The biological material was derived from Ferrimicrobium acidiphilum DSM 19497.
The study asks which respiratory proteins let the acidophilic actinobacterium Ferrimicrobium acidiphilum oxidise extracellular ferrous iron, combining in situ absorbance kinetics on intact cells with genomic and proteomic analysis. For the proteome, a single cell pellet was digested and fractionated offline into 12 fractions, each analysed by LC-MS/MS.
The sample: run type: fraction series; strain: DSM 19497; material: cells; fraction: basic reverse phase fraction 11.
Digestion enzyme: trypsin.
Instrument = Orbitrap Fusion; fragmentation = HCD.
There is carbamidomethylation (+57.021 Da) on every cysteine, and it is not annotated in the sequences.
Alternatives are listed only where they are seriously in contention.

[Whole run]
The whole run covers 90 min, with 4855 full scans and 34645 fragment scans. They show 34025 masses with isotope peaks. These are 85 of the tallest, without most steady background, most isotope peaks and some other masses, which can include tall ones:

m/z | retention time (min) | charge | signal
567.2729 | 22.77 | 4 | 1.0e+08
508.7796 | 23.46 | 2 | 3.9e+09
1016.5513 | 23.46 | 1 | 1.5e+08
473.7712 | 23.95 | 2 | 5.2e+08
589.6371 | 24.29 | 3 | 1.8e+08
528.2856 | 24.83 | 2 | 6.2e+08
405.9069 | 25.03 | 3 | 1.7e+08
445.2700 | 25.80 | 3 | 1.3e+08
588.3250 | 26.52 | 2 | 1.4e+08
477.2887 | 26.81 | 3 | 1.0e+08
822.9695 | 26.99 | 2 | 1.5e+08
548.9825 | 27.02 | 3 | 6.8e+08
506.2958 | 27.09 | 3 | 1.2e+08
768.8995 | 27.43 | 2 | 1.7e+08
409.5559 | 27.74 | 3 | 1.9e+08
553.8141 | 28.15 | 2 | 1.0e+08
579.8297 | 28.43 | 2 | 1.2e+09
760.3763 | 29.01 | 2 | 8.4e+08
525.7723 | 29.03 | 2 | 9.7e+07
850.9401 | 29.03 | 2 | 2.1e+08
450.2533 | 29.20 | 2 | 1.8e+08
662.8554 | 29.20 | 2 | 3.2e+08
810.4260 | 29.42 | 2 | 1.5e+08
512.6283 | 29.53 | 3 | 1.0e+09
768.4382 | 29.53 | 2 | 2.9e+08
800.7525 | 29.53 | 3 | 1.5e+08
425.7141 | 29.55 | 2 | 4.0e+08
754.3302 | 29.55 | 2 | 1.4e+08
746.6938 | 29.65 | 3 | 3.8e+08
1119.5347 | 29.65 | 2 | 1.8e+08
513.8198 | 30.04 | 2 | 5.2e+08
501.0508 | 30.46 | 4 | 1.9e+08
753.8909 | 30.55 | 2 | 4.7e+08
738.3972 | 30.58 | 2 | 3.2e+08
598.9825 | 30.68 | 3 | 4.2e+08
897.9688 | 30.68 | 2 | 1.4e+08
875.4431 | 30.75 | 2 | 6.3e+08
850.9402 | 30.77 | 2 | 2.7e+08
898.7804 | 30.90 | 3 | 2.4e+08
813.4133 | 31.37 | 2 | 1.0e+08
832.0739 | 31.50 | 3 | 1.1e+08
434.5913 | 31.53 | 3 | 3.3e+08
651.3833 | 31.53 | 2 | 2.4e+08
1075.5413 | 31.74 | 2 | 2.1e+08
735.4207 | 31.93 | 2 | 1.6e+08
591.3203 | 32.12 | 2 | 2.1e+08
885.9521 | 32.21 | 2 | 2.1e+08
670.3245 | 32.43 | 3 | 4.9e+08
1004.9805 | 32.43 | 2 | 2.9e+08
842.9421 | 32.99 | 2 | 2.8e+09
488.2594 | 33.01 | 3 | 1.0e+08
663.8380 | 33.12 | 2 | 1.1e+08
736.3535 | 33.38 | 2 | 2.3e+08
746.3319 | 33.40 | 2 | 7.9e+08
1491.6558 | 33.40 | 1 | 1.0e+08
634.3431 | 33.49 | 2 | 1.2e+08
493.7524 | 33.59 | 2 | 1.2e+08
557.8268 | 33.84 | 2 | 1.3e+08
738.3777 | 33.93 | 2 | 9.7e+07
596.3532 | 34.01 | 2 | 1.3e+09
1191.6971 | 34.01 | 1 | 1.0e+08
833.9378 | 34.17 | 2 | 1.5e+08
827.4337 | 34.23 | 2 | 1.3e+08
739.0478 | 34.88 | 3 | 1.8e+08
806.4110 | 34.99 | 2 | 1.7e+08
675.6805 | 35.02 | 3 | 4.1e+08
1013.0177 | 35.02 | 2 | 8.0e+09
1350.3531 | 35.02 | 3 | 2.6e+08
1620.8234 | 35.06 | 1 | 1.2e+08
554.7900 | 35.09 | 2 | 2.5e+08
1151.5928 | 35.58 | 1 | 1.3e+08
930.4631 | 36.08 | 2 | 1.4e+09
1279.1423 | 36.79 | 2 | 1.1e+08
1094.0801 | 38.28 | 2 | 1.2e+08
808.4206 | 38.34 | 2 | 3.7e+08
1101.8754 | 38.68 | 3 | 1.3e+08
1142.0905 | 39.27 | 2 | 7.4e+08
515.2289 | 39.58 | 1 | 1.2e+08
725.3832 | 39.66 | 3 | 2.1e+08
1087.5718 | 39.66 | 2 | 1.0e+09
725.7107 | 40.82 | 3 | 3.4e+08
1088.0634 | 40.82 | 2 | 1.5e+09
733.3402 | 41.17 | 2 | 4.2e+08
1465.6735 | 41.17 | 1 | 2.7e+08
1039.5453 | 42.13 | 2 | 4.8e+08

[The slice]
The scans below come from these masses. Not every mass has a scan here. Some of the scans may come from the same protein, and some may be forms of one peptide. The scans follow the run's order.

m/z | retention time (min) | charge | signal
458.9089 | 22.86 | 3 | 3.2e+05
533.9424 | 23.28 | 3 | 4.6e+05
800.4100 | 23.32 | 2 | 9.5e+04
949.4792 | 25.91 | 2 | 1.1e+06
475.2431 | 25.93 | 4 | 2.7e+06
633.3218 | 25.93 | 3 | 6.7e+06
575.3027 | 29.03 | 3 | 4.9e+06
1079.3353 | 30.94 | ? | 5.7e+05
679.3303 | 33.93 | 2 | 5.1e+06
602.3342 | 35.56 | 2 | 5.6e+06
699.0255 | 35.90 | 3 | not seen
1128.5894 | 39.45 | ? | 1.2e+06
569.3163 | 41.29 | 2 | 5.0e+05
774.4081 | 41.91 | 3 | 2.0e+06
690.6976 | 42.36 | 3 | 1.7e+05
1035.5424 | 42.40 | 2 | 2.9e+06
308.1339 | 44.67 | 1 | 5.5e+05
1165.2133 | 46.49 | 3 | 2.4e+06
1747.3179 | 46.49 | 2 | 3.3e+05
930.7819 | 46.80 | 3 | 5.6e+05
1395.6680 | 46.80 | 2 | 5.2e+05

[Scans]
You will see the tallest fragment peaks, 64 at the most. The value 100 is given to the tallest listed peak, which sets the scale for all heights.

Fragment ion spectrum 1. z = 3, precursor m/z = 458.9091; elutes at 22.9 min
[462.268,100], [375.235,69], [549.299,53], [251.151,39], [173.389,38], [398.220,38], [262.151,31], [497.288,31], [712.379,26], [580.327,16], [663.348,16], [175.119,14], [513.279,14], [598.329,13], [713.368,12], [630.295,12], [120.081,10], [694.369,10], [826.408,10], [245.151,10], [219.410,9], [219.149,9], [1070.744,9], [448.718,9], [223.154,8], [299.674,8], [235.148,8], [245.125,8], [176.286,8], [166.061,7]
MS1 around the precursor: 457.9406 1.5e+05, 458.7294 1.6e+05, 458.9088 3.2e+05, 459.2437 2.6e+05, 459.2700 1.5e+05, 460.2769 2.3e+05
Candidates, best first:
1. LHFVTNNSSLSR (prob. 99%)
From: Putative hydrolase YutF (yutF, A0A0D8FXI2)
Ion assignments: y_4 at 462.268 | y_3 at 375.235 | y_5 at 549.299 | b_2 at 251.151 | b_3 at 398.220 | y_2 at 262.151 | b_4 at 497.288 | b_6 at 712.379 | b_5-H2O at 580.327 | y_6 at 663.348 | y_1 at 175.119 | F immonium at 120.081 | b_6-H2O at 694.369 | b_8-NH3^2 at 448.718 | a_2 at 223.154 | b_5^2 at 299.674 | y_2-NH3 at 245.125

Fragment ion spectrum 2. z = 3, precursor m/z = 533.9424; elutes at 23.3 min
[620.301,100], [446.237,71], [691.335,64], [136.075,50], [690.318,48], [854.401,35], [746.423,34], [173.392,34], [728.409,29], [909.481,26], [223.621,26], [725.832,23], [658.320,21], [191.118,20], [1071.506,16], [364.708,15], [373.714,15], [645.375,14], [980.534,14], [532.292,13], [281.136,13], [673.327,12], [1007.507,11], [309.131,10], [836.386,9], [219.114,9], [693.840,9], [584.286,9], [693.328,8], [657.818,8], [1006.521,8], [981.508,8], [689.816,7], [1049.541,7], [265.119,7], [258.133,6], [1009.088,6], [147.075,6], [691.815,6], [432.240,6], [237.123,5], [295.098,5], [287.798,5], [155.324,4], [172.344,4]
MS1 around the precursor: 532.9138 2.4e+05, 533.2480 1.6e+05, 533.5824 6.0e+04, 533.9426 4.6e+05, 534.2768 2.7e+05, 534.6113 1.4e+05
Candidates, best first:
1. KQFQLTYASSPSSR (prob. 90%)
From: Lipoprotein (FEAC_28390, A0A0D8FR37)
Ion assignments: y_6 at 620.301 | y_4 at 446.237 | y_7 at 691.335 | Y immonium at 136.075 | y_8 at 854.401 | b_6 at 746.423 | b_6-H2O at 728.409 | b_7 at 909.481 | y_4^2 at 223.621 | b_6-H2O^2 at 364.708 | b_6^2 at 373.714 | b_5 at 645.375 | b_8 at 980.534 | b_4 at 532.292 | y_7-H2O at 673.327 | y_8-H2O at 836.386 | b_9-H2O at 1049.541 | int. TY at 265.119 | b_4-NH3^2 at 258.133 | int. TY-CO at 237.123

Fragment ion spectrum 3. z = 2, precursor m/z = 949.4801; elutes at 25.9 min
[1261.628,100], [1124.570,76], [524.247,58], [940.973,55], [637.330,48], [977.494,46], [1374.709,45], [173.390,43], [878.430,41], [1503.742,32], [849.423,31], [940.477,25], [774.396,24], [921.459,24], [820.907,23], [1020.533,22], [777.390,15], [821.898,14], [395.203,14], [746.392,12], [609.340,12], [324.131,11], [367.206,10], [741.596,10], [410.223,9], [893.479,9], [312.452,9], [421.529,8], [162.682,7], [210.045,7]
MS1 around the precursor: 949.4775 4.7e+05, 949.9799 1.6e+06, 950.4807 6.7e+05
Against scan 1, this peptide measures about 523.24 Da heavier. Shifted by that mass: that scan's b_2 to 774.396 (b_7 here), b_3 to 921.459 (b_8 here), b_4 to 1020.533 (b_9 here).
Candidates, best first:
1. SLGHELHFVTNNSSLSR (prob. 99%)
From: Putative hydrolase YutF (yutF, A0A0D8FXI2)
Ion assignments: y_11 at 1261.628 | y_10 at 1124.570 | b_5 at 524.247 | precursor-NH3^2 at 940.973 | b_6 at 637.330 | y_9 at 977.494 | y_12 at 1374.709 | y_8 at 878.430 | y_13 at 1503.742 | y_15^2 at 849.423 | precursor-H2O^2 at 940.477 | b_7 at 774.396 | b_8 at 921.459 | y_14^2 at 820.907 | b_9 at 1020.533 | y_7 at 777.390 | b_4 at 395.203 | a_7 at 746.392 | a_6 at 609.340 | int. GHE at 324.131 | a_4 at 367.206

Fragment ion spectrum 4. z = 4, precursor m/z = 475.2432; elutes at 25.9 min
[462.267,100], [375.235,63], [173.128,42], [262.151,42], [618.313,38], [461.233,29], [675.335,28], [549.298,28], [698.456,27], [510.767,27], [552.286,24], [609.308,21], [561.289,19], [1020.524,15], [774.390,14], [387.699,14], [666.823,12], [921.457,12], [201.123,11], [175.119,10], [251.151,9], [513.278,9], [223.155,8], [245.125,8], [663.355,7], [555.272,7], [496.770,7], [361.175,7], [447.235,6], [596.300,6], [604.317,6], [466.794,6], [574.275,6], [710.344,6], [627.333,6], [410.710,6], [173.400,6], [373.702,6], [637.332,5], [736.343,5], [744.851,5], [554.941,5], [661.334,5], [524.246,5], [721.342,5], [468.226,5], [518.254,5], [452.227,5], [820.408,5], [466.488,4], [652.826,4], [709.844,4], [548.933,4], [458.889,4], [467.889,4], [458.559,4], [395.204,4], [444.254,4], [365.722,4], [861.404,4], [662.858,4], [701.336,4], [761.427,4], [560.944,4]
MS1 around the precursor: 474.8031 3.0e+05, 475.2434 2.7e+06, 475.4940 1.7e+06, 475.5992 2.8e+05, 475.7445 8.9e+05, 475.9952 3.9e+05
Same neutral mass as scan 3, in a different charge state and at about the same time. Shared peaks include that scan's b_4, b_5, b_6, b_7, b_8 and b_9.
Candidates, best first:
1. SLGHELHFVTNNSSLSR (prob. 99%)
From: Putative hydrolase YutF (yutF, A0A0D8FXI2)
Ion assignments: y_4 at 462.267 | y_3 at 375.235 | a_2 at 173.128 | y_2 at 262.151 | b_11^2 at 618.313 | b_8^2 at 461.233 | b_12^2 at 675.335 | y_5 at 549.298 | b_9^2 at 510.767 | b_10-H2O^2 at 552.286 | b_11-H2O^2 at 609.308 | b_10^2 at 561.289 | b_9 at 1020.524 | b_7 at 774.390 | b_7^2 at 387.699 | b_12-NH3^2 at 666.823 | b_8 at 921.457 | b_2 at 201.123 | y_1 at 175.119 | int. LH at 251.151 | int. LH-CO at 223.155 | y_2-NH3 at 245.125 | y_16^3 at 604.317 | b_13-NH3^2 at 710.344 | b_6 at 637.332 | b_5 at 524.246 | b_8-H2O^2 at 452.227 | b_13-H2O^2 at 709.844 | b_4 at 395.204 | y_4-H2O at 444.254 | y_8-NH3 at 861.404

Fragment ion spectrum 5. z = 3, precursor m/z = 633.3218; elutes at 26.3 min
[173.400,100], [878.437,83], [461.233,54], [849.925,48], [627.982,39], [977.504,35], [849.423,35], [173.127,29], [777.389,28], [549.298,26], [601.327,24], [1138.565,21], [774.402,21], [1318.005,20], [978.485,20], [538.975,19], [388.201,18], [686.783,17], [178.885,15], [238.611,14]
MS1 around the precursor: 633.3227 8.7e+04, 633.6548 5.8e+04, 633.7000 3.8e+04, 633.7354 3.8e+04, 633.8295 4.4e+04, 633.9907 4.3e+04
Same neutral mass as scan 3, at another charge and at about the same time. Recurring here: that scan's y_7, y_8, y_9 and y_15^2.
Candidates, best first:
1. SLGHELHFVTNNSSLSR (prob. 90%)
From: Putative hydrolase YutF (yutF, A0A0D8FXI2)
Ion assignments: y_8 at 878.437 | b_8^2 at 461.233 | y_15^2 M+1 at 849.925 | y_9 at 977.504 | y_15^2 at 849.423 | a_2 at 173.127 | y_7 at 777.389 | y_5 at 549.298

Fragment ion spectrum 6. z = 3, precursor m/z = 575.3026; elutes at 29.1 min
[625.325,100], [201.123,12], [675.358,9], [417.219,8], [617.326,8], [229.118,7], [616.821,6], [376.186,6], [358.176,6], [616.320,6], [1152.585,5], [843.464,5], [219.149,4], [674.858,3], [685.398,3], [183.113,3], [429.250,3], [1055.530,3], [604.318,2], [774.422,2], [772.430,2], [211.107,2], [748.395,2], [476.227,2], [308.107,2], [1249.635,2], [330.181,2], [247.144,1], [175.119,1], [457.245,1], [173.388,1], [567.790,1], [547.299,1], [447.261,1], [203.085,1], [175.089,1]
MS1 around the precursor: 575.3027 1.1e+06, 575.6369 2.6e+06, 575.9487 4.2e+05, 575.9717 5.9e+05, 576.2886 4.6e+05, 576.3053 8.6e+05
Candidates, best first: no peptide assigned

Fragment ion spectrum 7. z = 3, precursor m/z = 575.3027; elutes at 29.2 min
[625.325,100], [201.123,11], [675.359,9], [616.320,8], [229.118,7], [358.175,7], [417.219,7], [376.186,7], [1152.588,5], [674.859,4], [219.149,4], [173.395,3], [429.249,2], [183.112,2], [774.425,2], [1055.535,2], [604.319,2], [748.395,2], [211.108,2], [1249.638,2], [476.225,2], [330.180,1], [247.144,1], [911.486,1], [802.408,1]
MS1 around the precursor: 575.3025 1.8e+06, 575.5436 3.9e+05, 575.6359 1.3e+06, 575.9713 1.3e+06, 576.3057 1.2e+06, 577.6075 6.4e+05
Candidates, best first: unidentified

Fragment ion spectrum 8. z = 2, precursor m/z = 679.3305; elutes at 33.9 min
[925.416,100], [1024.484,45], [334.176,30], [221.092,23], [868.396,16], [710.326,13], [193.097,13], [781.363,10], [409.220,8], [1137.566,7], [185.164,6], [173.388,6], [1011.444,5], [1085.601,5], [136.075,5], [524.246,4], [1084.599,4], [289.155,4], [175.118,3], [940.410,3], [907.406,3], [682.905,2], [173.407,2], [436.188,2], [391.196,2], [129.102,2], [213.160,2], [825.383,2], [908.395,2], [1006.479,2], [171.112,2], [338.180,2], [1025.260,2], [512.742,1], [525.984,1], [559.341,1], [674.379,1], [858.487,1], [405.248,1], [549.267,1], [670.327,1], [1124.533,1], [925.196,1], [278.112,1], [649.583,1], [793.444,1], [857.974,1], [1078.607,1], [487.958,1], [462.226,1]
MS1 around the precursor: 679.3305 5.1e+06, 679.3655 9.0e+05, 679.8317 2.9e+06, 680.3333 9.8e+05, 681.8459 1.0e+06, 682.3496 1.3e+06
Candidates, best first:
1. GYLVGSAWDAYR (prob. 99%)
From: Phosphoribosylaminoimidazole-succinocarboxamide synthase (purC2, A0A0D8FVF3)
Ion assignments: y_8 at 925.416 | y_9 at 1024.484 | b_3 at 334.176 | b_2 at 221.092 | y_7 at 868.396 | y_5 at 710.326 | a_2 at 193.097 | y_6 at 781.363 | y_3 at 409.220 | y_10 at 1137.566 | int. LV-CO at 185.164 | Y immonium at 136.075 | y_4 at 524.246 | y_1 at 175.118 | y_8-H2O at 907.406 | int. LV at 213.160 | y_8-NH3 at 908.395 | y_9-H2O at 1006.479 | y_2 at 338.180 | y_9^2 at 512.742 | precursor-H2O^2 at 670.327

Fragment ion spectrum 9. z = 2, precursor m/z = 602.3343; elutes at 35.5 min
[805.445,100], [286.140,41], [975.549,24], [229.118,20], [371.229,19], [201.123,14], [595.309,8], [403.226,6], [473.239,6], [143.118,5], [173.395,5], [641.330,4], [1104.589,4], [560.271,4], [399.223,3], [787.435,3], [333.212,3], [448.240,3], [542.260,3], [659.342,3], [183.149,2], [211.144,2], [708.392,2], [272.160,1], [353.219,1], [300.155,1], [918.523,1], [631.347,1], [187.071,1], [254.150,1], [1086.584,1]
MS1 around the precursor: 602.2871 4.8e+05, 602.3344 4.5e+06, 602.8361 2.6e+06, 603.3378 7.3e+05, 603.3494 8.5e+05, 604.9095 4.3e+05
Candidates, best first:
1. VEGIPIFDSVK (prob. 99%)
From: Succinate--CoA ligase [ADP-forming] subunit alpha (sucD, A0A0D8FSZ0)
Ion assignments: y_7 at 805.445 | b_3 at 286.140 | y_9 at 975.549 | b_2 at 229.118 | a_4 at 371.229 | a_2 at 201.123 | y_5 at 595.309 | y_7^2 at 403.226 | int. PIFD at 473.239 | y_10 at 1104.589 | int. PIFDS at 560.271 | b_4 at 399.223 | y_7-H2O at 787.435 | y_3 at 333.212 | y_4 at 448.240 | int. PIFDSV at 659.342 | int. IP-CO at 183.149 | int. IP at 211.144 | y_6 at 708.392 | int. EGI at 300.155 | y_8 at 918.523 | int. EG at 187.071 | y_10-H2O at 1086.584

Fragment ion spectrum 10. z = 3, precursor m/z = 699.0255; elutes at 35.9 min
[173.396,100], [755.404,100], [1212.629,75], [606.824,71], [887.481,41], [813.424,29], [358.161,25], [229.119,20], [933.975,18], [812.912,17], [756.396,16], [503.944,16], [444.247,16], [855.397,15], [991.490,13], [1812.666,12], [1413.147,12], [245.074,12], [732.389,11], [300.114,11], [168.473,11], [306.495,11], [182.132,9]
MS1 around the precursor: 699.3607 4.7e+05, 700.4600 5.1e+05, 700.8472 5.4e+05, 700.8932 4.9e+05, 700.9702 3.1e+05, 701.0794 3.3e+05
Candidates, best first:
1. IDELDPSIPVVVHCAAGFR (prob. 90%)
From: Putative metallo-hydrolase (FEAC_03050, A0A0D8FXE0)
Ion assignments: y_14^2 at 755.404 | y_11 at 1212.629 | y_11^2 at 606.824 | b_3 at 358.161 | b_2 at 229.119 | y_17^2 at 933.975 | y_15^2 at 812.912 | y_18^2 at 991.490 | int. DE at 245.074

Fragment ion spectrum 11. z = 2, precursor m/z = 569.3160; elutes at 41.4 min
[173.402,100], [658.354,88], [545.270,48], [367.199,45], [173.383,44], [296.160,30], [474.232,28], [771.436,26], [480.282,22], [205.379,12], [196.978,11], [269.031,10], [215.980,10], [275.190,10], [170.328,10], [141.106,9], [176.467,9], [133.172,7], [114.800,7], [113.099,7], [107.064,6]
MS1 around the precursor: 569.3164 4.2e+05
Candidates, best first:
1. (-17.03)-QLAAILASPDR (prob. 99%)
From: Aclacinomycin methylesterase RdmC (rdmC, A0A0D8FR50)
Ion assignments: y_6 at 658.354 | y_5 at 545.270 | b_4 at 367.199 | b_3 at 296.160 | y_4 at 474.232 | y_7 at 771.436 | b_5 at 480.282

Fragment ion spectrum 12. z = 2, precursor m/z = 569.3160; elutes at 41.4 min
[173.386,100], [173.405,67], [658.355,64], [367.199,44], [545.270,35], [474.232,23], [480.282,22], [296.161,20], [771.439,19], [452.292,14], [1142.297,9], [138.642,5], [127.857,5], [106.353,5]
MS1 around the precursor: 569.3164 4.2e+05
The same precursor as scan 11 and at about the same time. The peaks in common include that scan's b_3, b_4, b_5, y_4, y_5, y_6 and y_7.
Candidates, best first:
1. (-17.03)-QLAAILASPDR (prob. 99%)
From: Aclacinomycin methylesterase RdmC (rdmC, A0A0D8FR50)
Ion assignments: y_6 at 658.355 | b_4 at 367.199 | y_5 at 545.270 | y_4 at 474.232 | b_5 at 480.282 | b_3 at 296.161 | y_7 at 771.439 | a_5 at 452.292

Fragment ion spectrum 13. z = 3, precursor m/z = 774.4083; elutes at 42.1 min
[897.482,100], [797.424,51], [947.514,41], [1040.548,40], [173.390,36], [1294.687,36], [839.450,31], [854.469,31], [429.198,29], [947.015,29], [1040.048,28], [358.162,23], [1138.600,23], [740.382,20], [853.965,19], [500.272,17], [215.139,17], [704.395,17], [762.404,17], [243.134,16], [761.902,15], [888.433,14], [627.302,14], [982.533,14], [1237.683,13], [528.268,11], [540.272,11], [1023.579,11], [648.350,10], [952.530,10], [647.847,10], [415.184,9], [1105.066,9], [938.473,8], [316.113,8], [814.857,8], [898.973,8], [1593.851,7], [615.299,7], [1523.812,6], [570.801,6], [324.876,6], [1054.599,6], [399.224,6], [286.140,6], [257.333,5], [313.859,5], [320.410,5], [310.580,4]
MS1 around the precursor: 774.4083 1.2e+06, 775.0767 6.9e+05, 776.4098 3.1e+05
Candidates, best first:
1. LEDAVSLADIGVDAIVLSNHGGR (prob. 99%)
From: (S)-mandelate dehydrogenase (mdlB2, A0A0D8FUE4)
Ion assignments: y_18^2 at 897.482 | y_16^2 at 797.424 | y_19^2 M+1 at 947.514 | y_21^2 M+1 at 1040.548 | y_13 at 1294.687 | y_8 at 839.450 | y_17^2 M+1 at 854.469 | b_4 at 429.198 | y_19^2 at 947.015 | y_21^2 at 1040.048 | b_3 at 358.162 | y_11 at 1138.600 | y_7 at 740.382 | y_17^2 at 853.965 | a_5 at 500.272 | a_2 at 215.139 | y_14^2 at 704.395 | y_15^2 M+1 at 762.404 | b_2 at 243.134 | y_15^2 at 761.902 | y_6 at 627.302 | y_20^2 at 982.533 | b_5 at 528.268 | y_5 at 540.272 | y_10 at 1023.579 | y_13^2 M+1 at 648.350 | y_9 at 952.530 | y_13^2 at 647.847 | int. EDAV at 415.184 | int. EDA at 316.113 | y_16 at 1593.851 | b_6 at 615.299 | int. VDAI at 399.224 | int. DAV at 286.140

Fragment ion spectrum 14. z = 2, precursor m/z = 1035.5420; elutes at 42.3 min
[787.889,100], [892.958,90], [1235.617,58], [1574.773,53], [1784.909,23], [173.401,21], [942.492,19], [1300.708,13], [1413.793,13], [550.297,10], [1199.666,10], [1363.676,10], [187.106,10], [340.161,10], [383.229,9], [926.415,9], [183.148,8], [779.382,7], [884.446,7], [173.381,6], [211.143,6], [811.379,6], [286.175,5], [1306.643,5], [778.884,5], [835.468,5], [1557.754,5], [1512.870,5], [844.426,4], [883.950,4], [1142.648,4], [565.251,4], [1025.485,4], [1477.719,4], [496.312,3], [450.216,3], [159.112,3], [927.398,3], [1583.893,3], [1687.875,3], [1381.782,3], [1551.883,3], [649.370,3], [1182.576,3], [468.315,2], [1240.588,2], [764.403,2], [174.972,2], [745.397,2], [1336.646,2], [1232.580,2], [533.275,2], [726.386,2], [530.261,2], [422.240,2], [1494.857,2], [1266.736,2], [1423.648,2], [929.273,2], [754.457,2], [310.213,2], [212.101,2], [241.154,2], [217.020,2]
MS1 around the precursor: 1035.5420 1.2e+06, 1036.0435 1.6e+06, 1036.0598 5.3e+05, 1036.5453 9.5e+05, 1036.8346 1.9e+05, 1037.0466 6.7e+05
Candidates, best first:
1. SVVPLPNGAPLVDFVDDSTK (prob. 99%)
From: Lipoprotein (FEAC_28390, A0A0D8FR37)
Ion assignments: y_15^2 at 787.889 | y_17^2 at 892.958 | y_11 at 1235.617 | y_15 at 1574.773 | y_17 at 1784.909 | y_18^2 at 942.492 | int. PLPNGA at 550.297 | y_13 at 1363.676 | b_2 at 187.106 | int. PNGA at 340.161 | b_4 at 383.229 | y_8 at 926.415 | int. PL-CO at 183.148 | y_15-NH3^2 at 779.382 | y_17-NH3^2 at 884.446 | int. PL at 211.143 | y_7 at 811.379 | b_3 at 286.175 | y_12 at 1306.643 | y_15-H2O^2 at 778.884 | b_9 at 835.468 | y_15-NH3 at 1557.754 | y_16^2 at 844.426 | y_17-H2O^2 at 883.950 | y_5 at 565.251 | y_9 at 1025.485 | y_14 at 1477.719 | b_5 at 496.312 | y_4 at 450.216 | a_2 at 159.112 | y_16 at 1687.875 | a_5 at 468.315 | int. PLPN at 422.240 | int. VPL at 310.213 | int. PN at 212.101

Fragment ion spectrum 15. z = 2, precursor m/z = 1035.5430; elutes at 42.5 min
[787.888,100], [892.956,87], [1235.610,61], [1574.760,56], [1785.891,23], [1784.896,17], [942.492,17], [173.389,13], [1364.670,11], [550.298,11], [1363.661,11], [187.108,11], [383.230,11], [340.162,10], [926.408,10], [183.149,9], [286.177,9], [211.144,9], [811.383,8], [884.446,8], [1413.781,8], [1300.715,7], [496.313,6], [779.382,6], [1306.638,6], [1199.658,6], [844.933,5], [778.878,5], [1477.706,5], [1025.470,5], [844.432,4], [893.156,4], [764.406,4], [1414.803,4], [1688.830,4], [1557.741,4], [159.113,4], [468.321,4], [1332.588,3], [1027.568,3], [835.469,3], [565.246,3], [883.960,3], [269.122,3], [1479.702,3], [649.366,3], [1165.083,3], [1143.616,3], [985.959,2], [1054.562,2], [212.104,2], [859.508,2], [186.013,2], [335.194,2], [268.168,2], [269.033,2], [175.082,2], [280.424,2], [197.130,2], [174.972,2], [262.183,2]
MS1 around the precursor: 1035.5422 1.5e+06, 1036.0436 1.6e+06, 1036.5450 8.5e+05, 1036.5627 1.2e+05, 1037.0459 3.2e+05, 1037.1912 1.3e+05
Same precursor as scan 14 and at about the same time. The peaks in common include scan 14's y_13, y_14, y_15, y_15^2, y_16^2, y_17, y_17^2 and y_18^2.
Candidates, best first:
1. SVVPLPNGAPLVDFVDDSTK (prob. 99%)
From: Lipoprotein (FEAC_28390, A0A0D8FR37)
Ion assignments: y_15^2 at 787.888 | y_17^2 at 892.956 | y_11 at 1235.610 | y_15 at 1574.760 | y_17 M+1 at 1785.891 | y_17 at 1784.896 | y_18^2 at 942.492 | y_13 M+1 at 1364.670 | int. PLPNGA at 550.298 | y_13 at 1363.661 | b_2 at 187.108 | b_4 at 383.230 | int. PNGA at 340.162 | y_8 at 926.408 | int. PL-CO at 183.149 | b_3 at 286.177 | int. PL at 211.144 | y_7 at 811.383 | y_17-NH3^2 at 884.446 | b_5 at 496.313 | y_15-NH3^2 at 779.382 | y_12 at 1306.638 | y_16^2 M+1 at 844.933 | y_15-H2O^2 at 778.878 | y_14 at 1477.706 | y_9 at 1025.470 | y_16^2 at 844.432 | y_15-NH3 at 1557.741 | a_2 at 159.113 | a_5 at 468.321 | b_9 at 835.469 | y_5 at 565.246 | y_17-H2O^2 at 883.960 | int. PNG at 269.122 | int. PN at 212.104 | y_3 at 335.194 | b_3-H2O at 268.168 | int. VP at 197.130

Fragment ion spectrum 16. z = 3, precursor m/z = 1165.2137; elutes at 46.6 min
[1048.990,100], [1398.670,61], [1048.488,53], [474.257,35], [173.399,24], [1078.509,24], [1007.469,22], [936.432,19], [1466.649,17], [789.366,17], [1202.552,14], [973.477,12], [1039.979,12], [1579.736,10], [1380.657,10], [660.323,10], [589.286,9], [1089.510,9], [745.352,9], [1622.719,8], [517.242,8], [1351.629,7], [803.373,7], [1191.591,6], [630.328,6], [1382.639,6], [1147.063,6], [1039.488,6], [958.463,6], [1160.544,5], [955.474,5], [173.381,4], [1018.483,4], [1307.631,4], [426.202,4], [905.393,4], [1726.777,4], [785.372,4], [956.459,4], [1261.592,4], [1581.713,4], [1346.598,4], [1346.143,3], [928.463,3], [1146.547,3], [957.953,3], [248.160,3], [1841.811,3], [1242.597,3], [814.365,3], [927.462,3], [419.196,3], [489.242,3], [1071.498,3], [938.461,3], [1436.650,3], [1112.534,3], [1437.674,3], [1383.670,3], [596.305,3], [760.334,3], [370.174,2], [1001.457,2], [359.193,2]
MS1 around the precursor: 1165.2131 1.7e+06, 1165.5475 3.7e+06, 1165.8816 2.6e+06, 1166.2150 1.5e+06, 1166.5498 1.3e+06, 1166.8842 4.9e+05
Candidates, best first:
1. GVGQTTCVGIGGDPVPGTNFIDCLAAFEADPETK (prob. 99%)
From: Succinate--CoA ligase [ADP-forming] subunit alpha (sucD, A0A0D8FSZ0)
Ion assignments: y_19^2 M+1 at 1048.990 | b_15 at 1398.670 | y_19^2 at 1048.488 | y_4 at 474.257 | y_10 at 1078.509 | y_9 at 1007.469 | y_8 at 936.432 | y_13 at 1466.649 | y_7 at 789.366 | b_13 at 1202.552 | b_10 at 973.477 | y_19-NH3^2 at 1039.979 | y_14 at 1579.736 | b_15-H2O at 1380.657 | y_6 at 660.323 | y_5 at 589.286 | y_20-NH3^2 at 1089.510 | int. PGTNF at 517.242 | y_12 at 1351.629 | b_8 at 803.373 | y_11 at 1191.591 | int. PGTNFI at 630.328 | y_19-H2O^2 at 1039.488 | b_10-H2O at 955.474 | b_5-NH3 at 426.202 | b_8-H2O at 785.372 | b_10-NH3 at 956.459 | y_26^2 at 1346.143 | y_21^2 at 1146.547 | y_2 at 248.160 | int. AAFE at 419.196 | y_11^2 at 596.305 | int. PGTN at 370.174 | y_3-H2O at 359.193

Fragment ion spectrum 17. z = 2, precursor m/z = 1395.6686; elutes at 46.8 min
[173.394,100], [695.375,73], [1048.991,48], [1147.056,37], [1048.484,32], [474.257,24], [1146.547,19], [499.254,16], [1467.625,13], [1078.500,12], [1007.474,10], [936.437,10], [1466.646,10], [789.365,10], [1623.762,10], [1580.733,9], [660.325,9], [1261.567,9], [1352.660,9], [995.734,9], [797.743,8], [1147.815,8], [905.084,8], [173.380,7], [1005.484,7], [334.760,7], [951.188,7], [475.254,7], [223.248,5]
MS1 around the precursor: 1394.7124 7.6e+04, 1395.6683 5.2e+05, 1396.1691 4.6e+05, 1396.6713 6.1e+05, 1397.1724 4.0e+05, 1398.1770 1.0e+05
Compared with scan 16, the neutral mass is about 703.30 Da lighter. Recurring here: that scan's y_6, y_7, y_8, y_9, y_10, y_13, y_19^2 and y_21^2. Moved by the same mass: that scan's b_13 to 499.254 (b_6 here), b_15 to 695.375 (b_8 here).
Candidates, best first:
1. VGIGGDPVPGTNFIDCLAAFEADPETK (prob. 90%)
From: Succinate--CoA ligase [ADP-forming] subunit alpha (sucD, A0A0D8FSZ0)
Ion assignments: b_8 at 695.375 | y_19^2 M+1 at 1048.991 | y_21^2 M+1 at 1147.056 | y_19^2 at 1048.484 | y_4 at 474.257 | y_21^2 at 1146.547 | b_6 at 499.254 | y_10 at 1078.500 | y_9 at 1007.474 | y_8 at 936.437 | y_13 at 1466.646 | y_7 at 789.365 | y_6 at 660.325

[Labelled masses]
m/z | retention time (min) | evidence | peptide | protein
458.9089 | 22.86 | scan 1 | LHFVTNNSSLSR | yutF
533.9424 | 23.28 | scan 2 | KQFQLTYASSPSSR | Lipoprotein (A0A0D8FR37)
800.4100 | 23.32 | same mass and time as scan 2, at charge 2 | KQFQLTYASSPSSR | Lipoprotein (A0A0D8FR37)
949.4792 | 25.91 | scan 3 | SLGHELHFVTNNSSLSR | yutF
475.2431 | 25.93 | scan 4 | SLGHELHFVTNNSSLSR | yutF
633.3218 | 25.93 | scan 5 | SLGHELHFVTNNSSLSR | yutF
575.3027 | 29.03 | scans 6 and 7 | not assigned | -
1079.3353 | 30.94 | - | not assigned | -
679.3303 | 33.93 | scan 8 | GYLVGSAWDAYR | purC2
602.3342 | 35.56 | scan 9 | VEGIPIFDSVK | sucD
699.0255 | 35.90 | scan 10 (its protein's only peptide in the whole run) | IDELDPSIPVVVHCAAGFR | Putative metallo-hydrolase (A0A0D8FXE0) (rests on one peptide)
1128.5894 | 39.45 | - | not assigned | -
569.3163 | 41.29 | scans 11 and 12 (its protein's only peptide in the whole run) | (-17.03)-QLAAILASPDR | rdmC (rests on one peptide)
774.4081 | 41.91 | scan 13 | LEDAVSLADIGVDAIVLSNHGGR | mdlB2
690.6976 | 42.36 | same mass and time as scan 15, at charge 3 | SVVPLPNGAPLVDFVDDSTK | Lipoprotein (A0A0D8FR37)
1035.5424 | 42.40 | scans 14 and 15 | SVVPLPNGAPLVDFVDDSTK | Lipoprotein (A0A0D8FR37)
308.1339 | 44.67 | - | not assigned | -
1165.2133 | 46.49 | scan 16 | GVGQTTCVGIGGDPVPGTNFIDCLAAFEADPETK | sucD
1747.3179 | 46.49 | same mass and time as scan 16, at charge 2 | GVGQTTCVGIGGDPVPGTNFIDCLAAFEADPETK | sucD
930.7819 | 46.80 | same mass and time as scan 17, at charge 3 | VGIGGDPVPGTNFIDCLAAFEADPETK | sucD
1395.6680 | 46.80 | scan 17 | VGIGGDPVPGTNFIDCLAAFEADPETK | sucD

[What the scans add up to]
- Scans 1, 3, 4 and 5: 2 peptides of Putative hydrolase YutF (yutF, A0A0D8FXI2). These scans cover residues 30-46 of its 252 residues.
- Scans 2, 14 and 15: 2 peptides of Lipoprotein (FEAC_28390, A0A0D8FR37). These scans cover residues 55-74 and 77-90 of its 147 residues.
- Scans 9, 16 and 17: 3 peptides of Succinate--CoA ligase [ADP-forming] subunit alpha (sucD, A0A0D8FSZ0). These scans cover residues 48-58 and 172-205 of its 294 residues.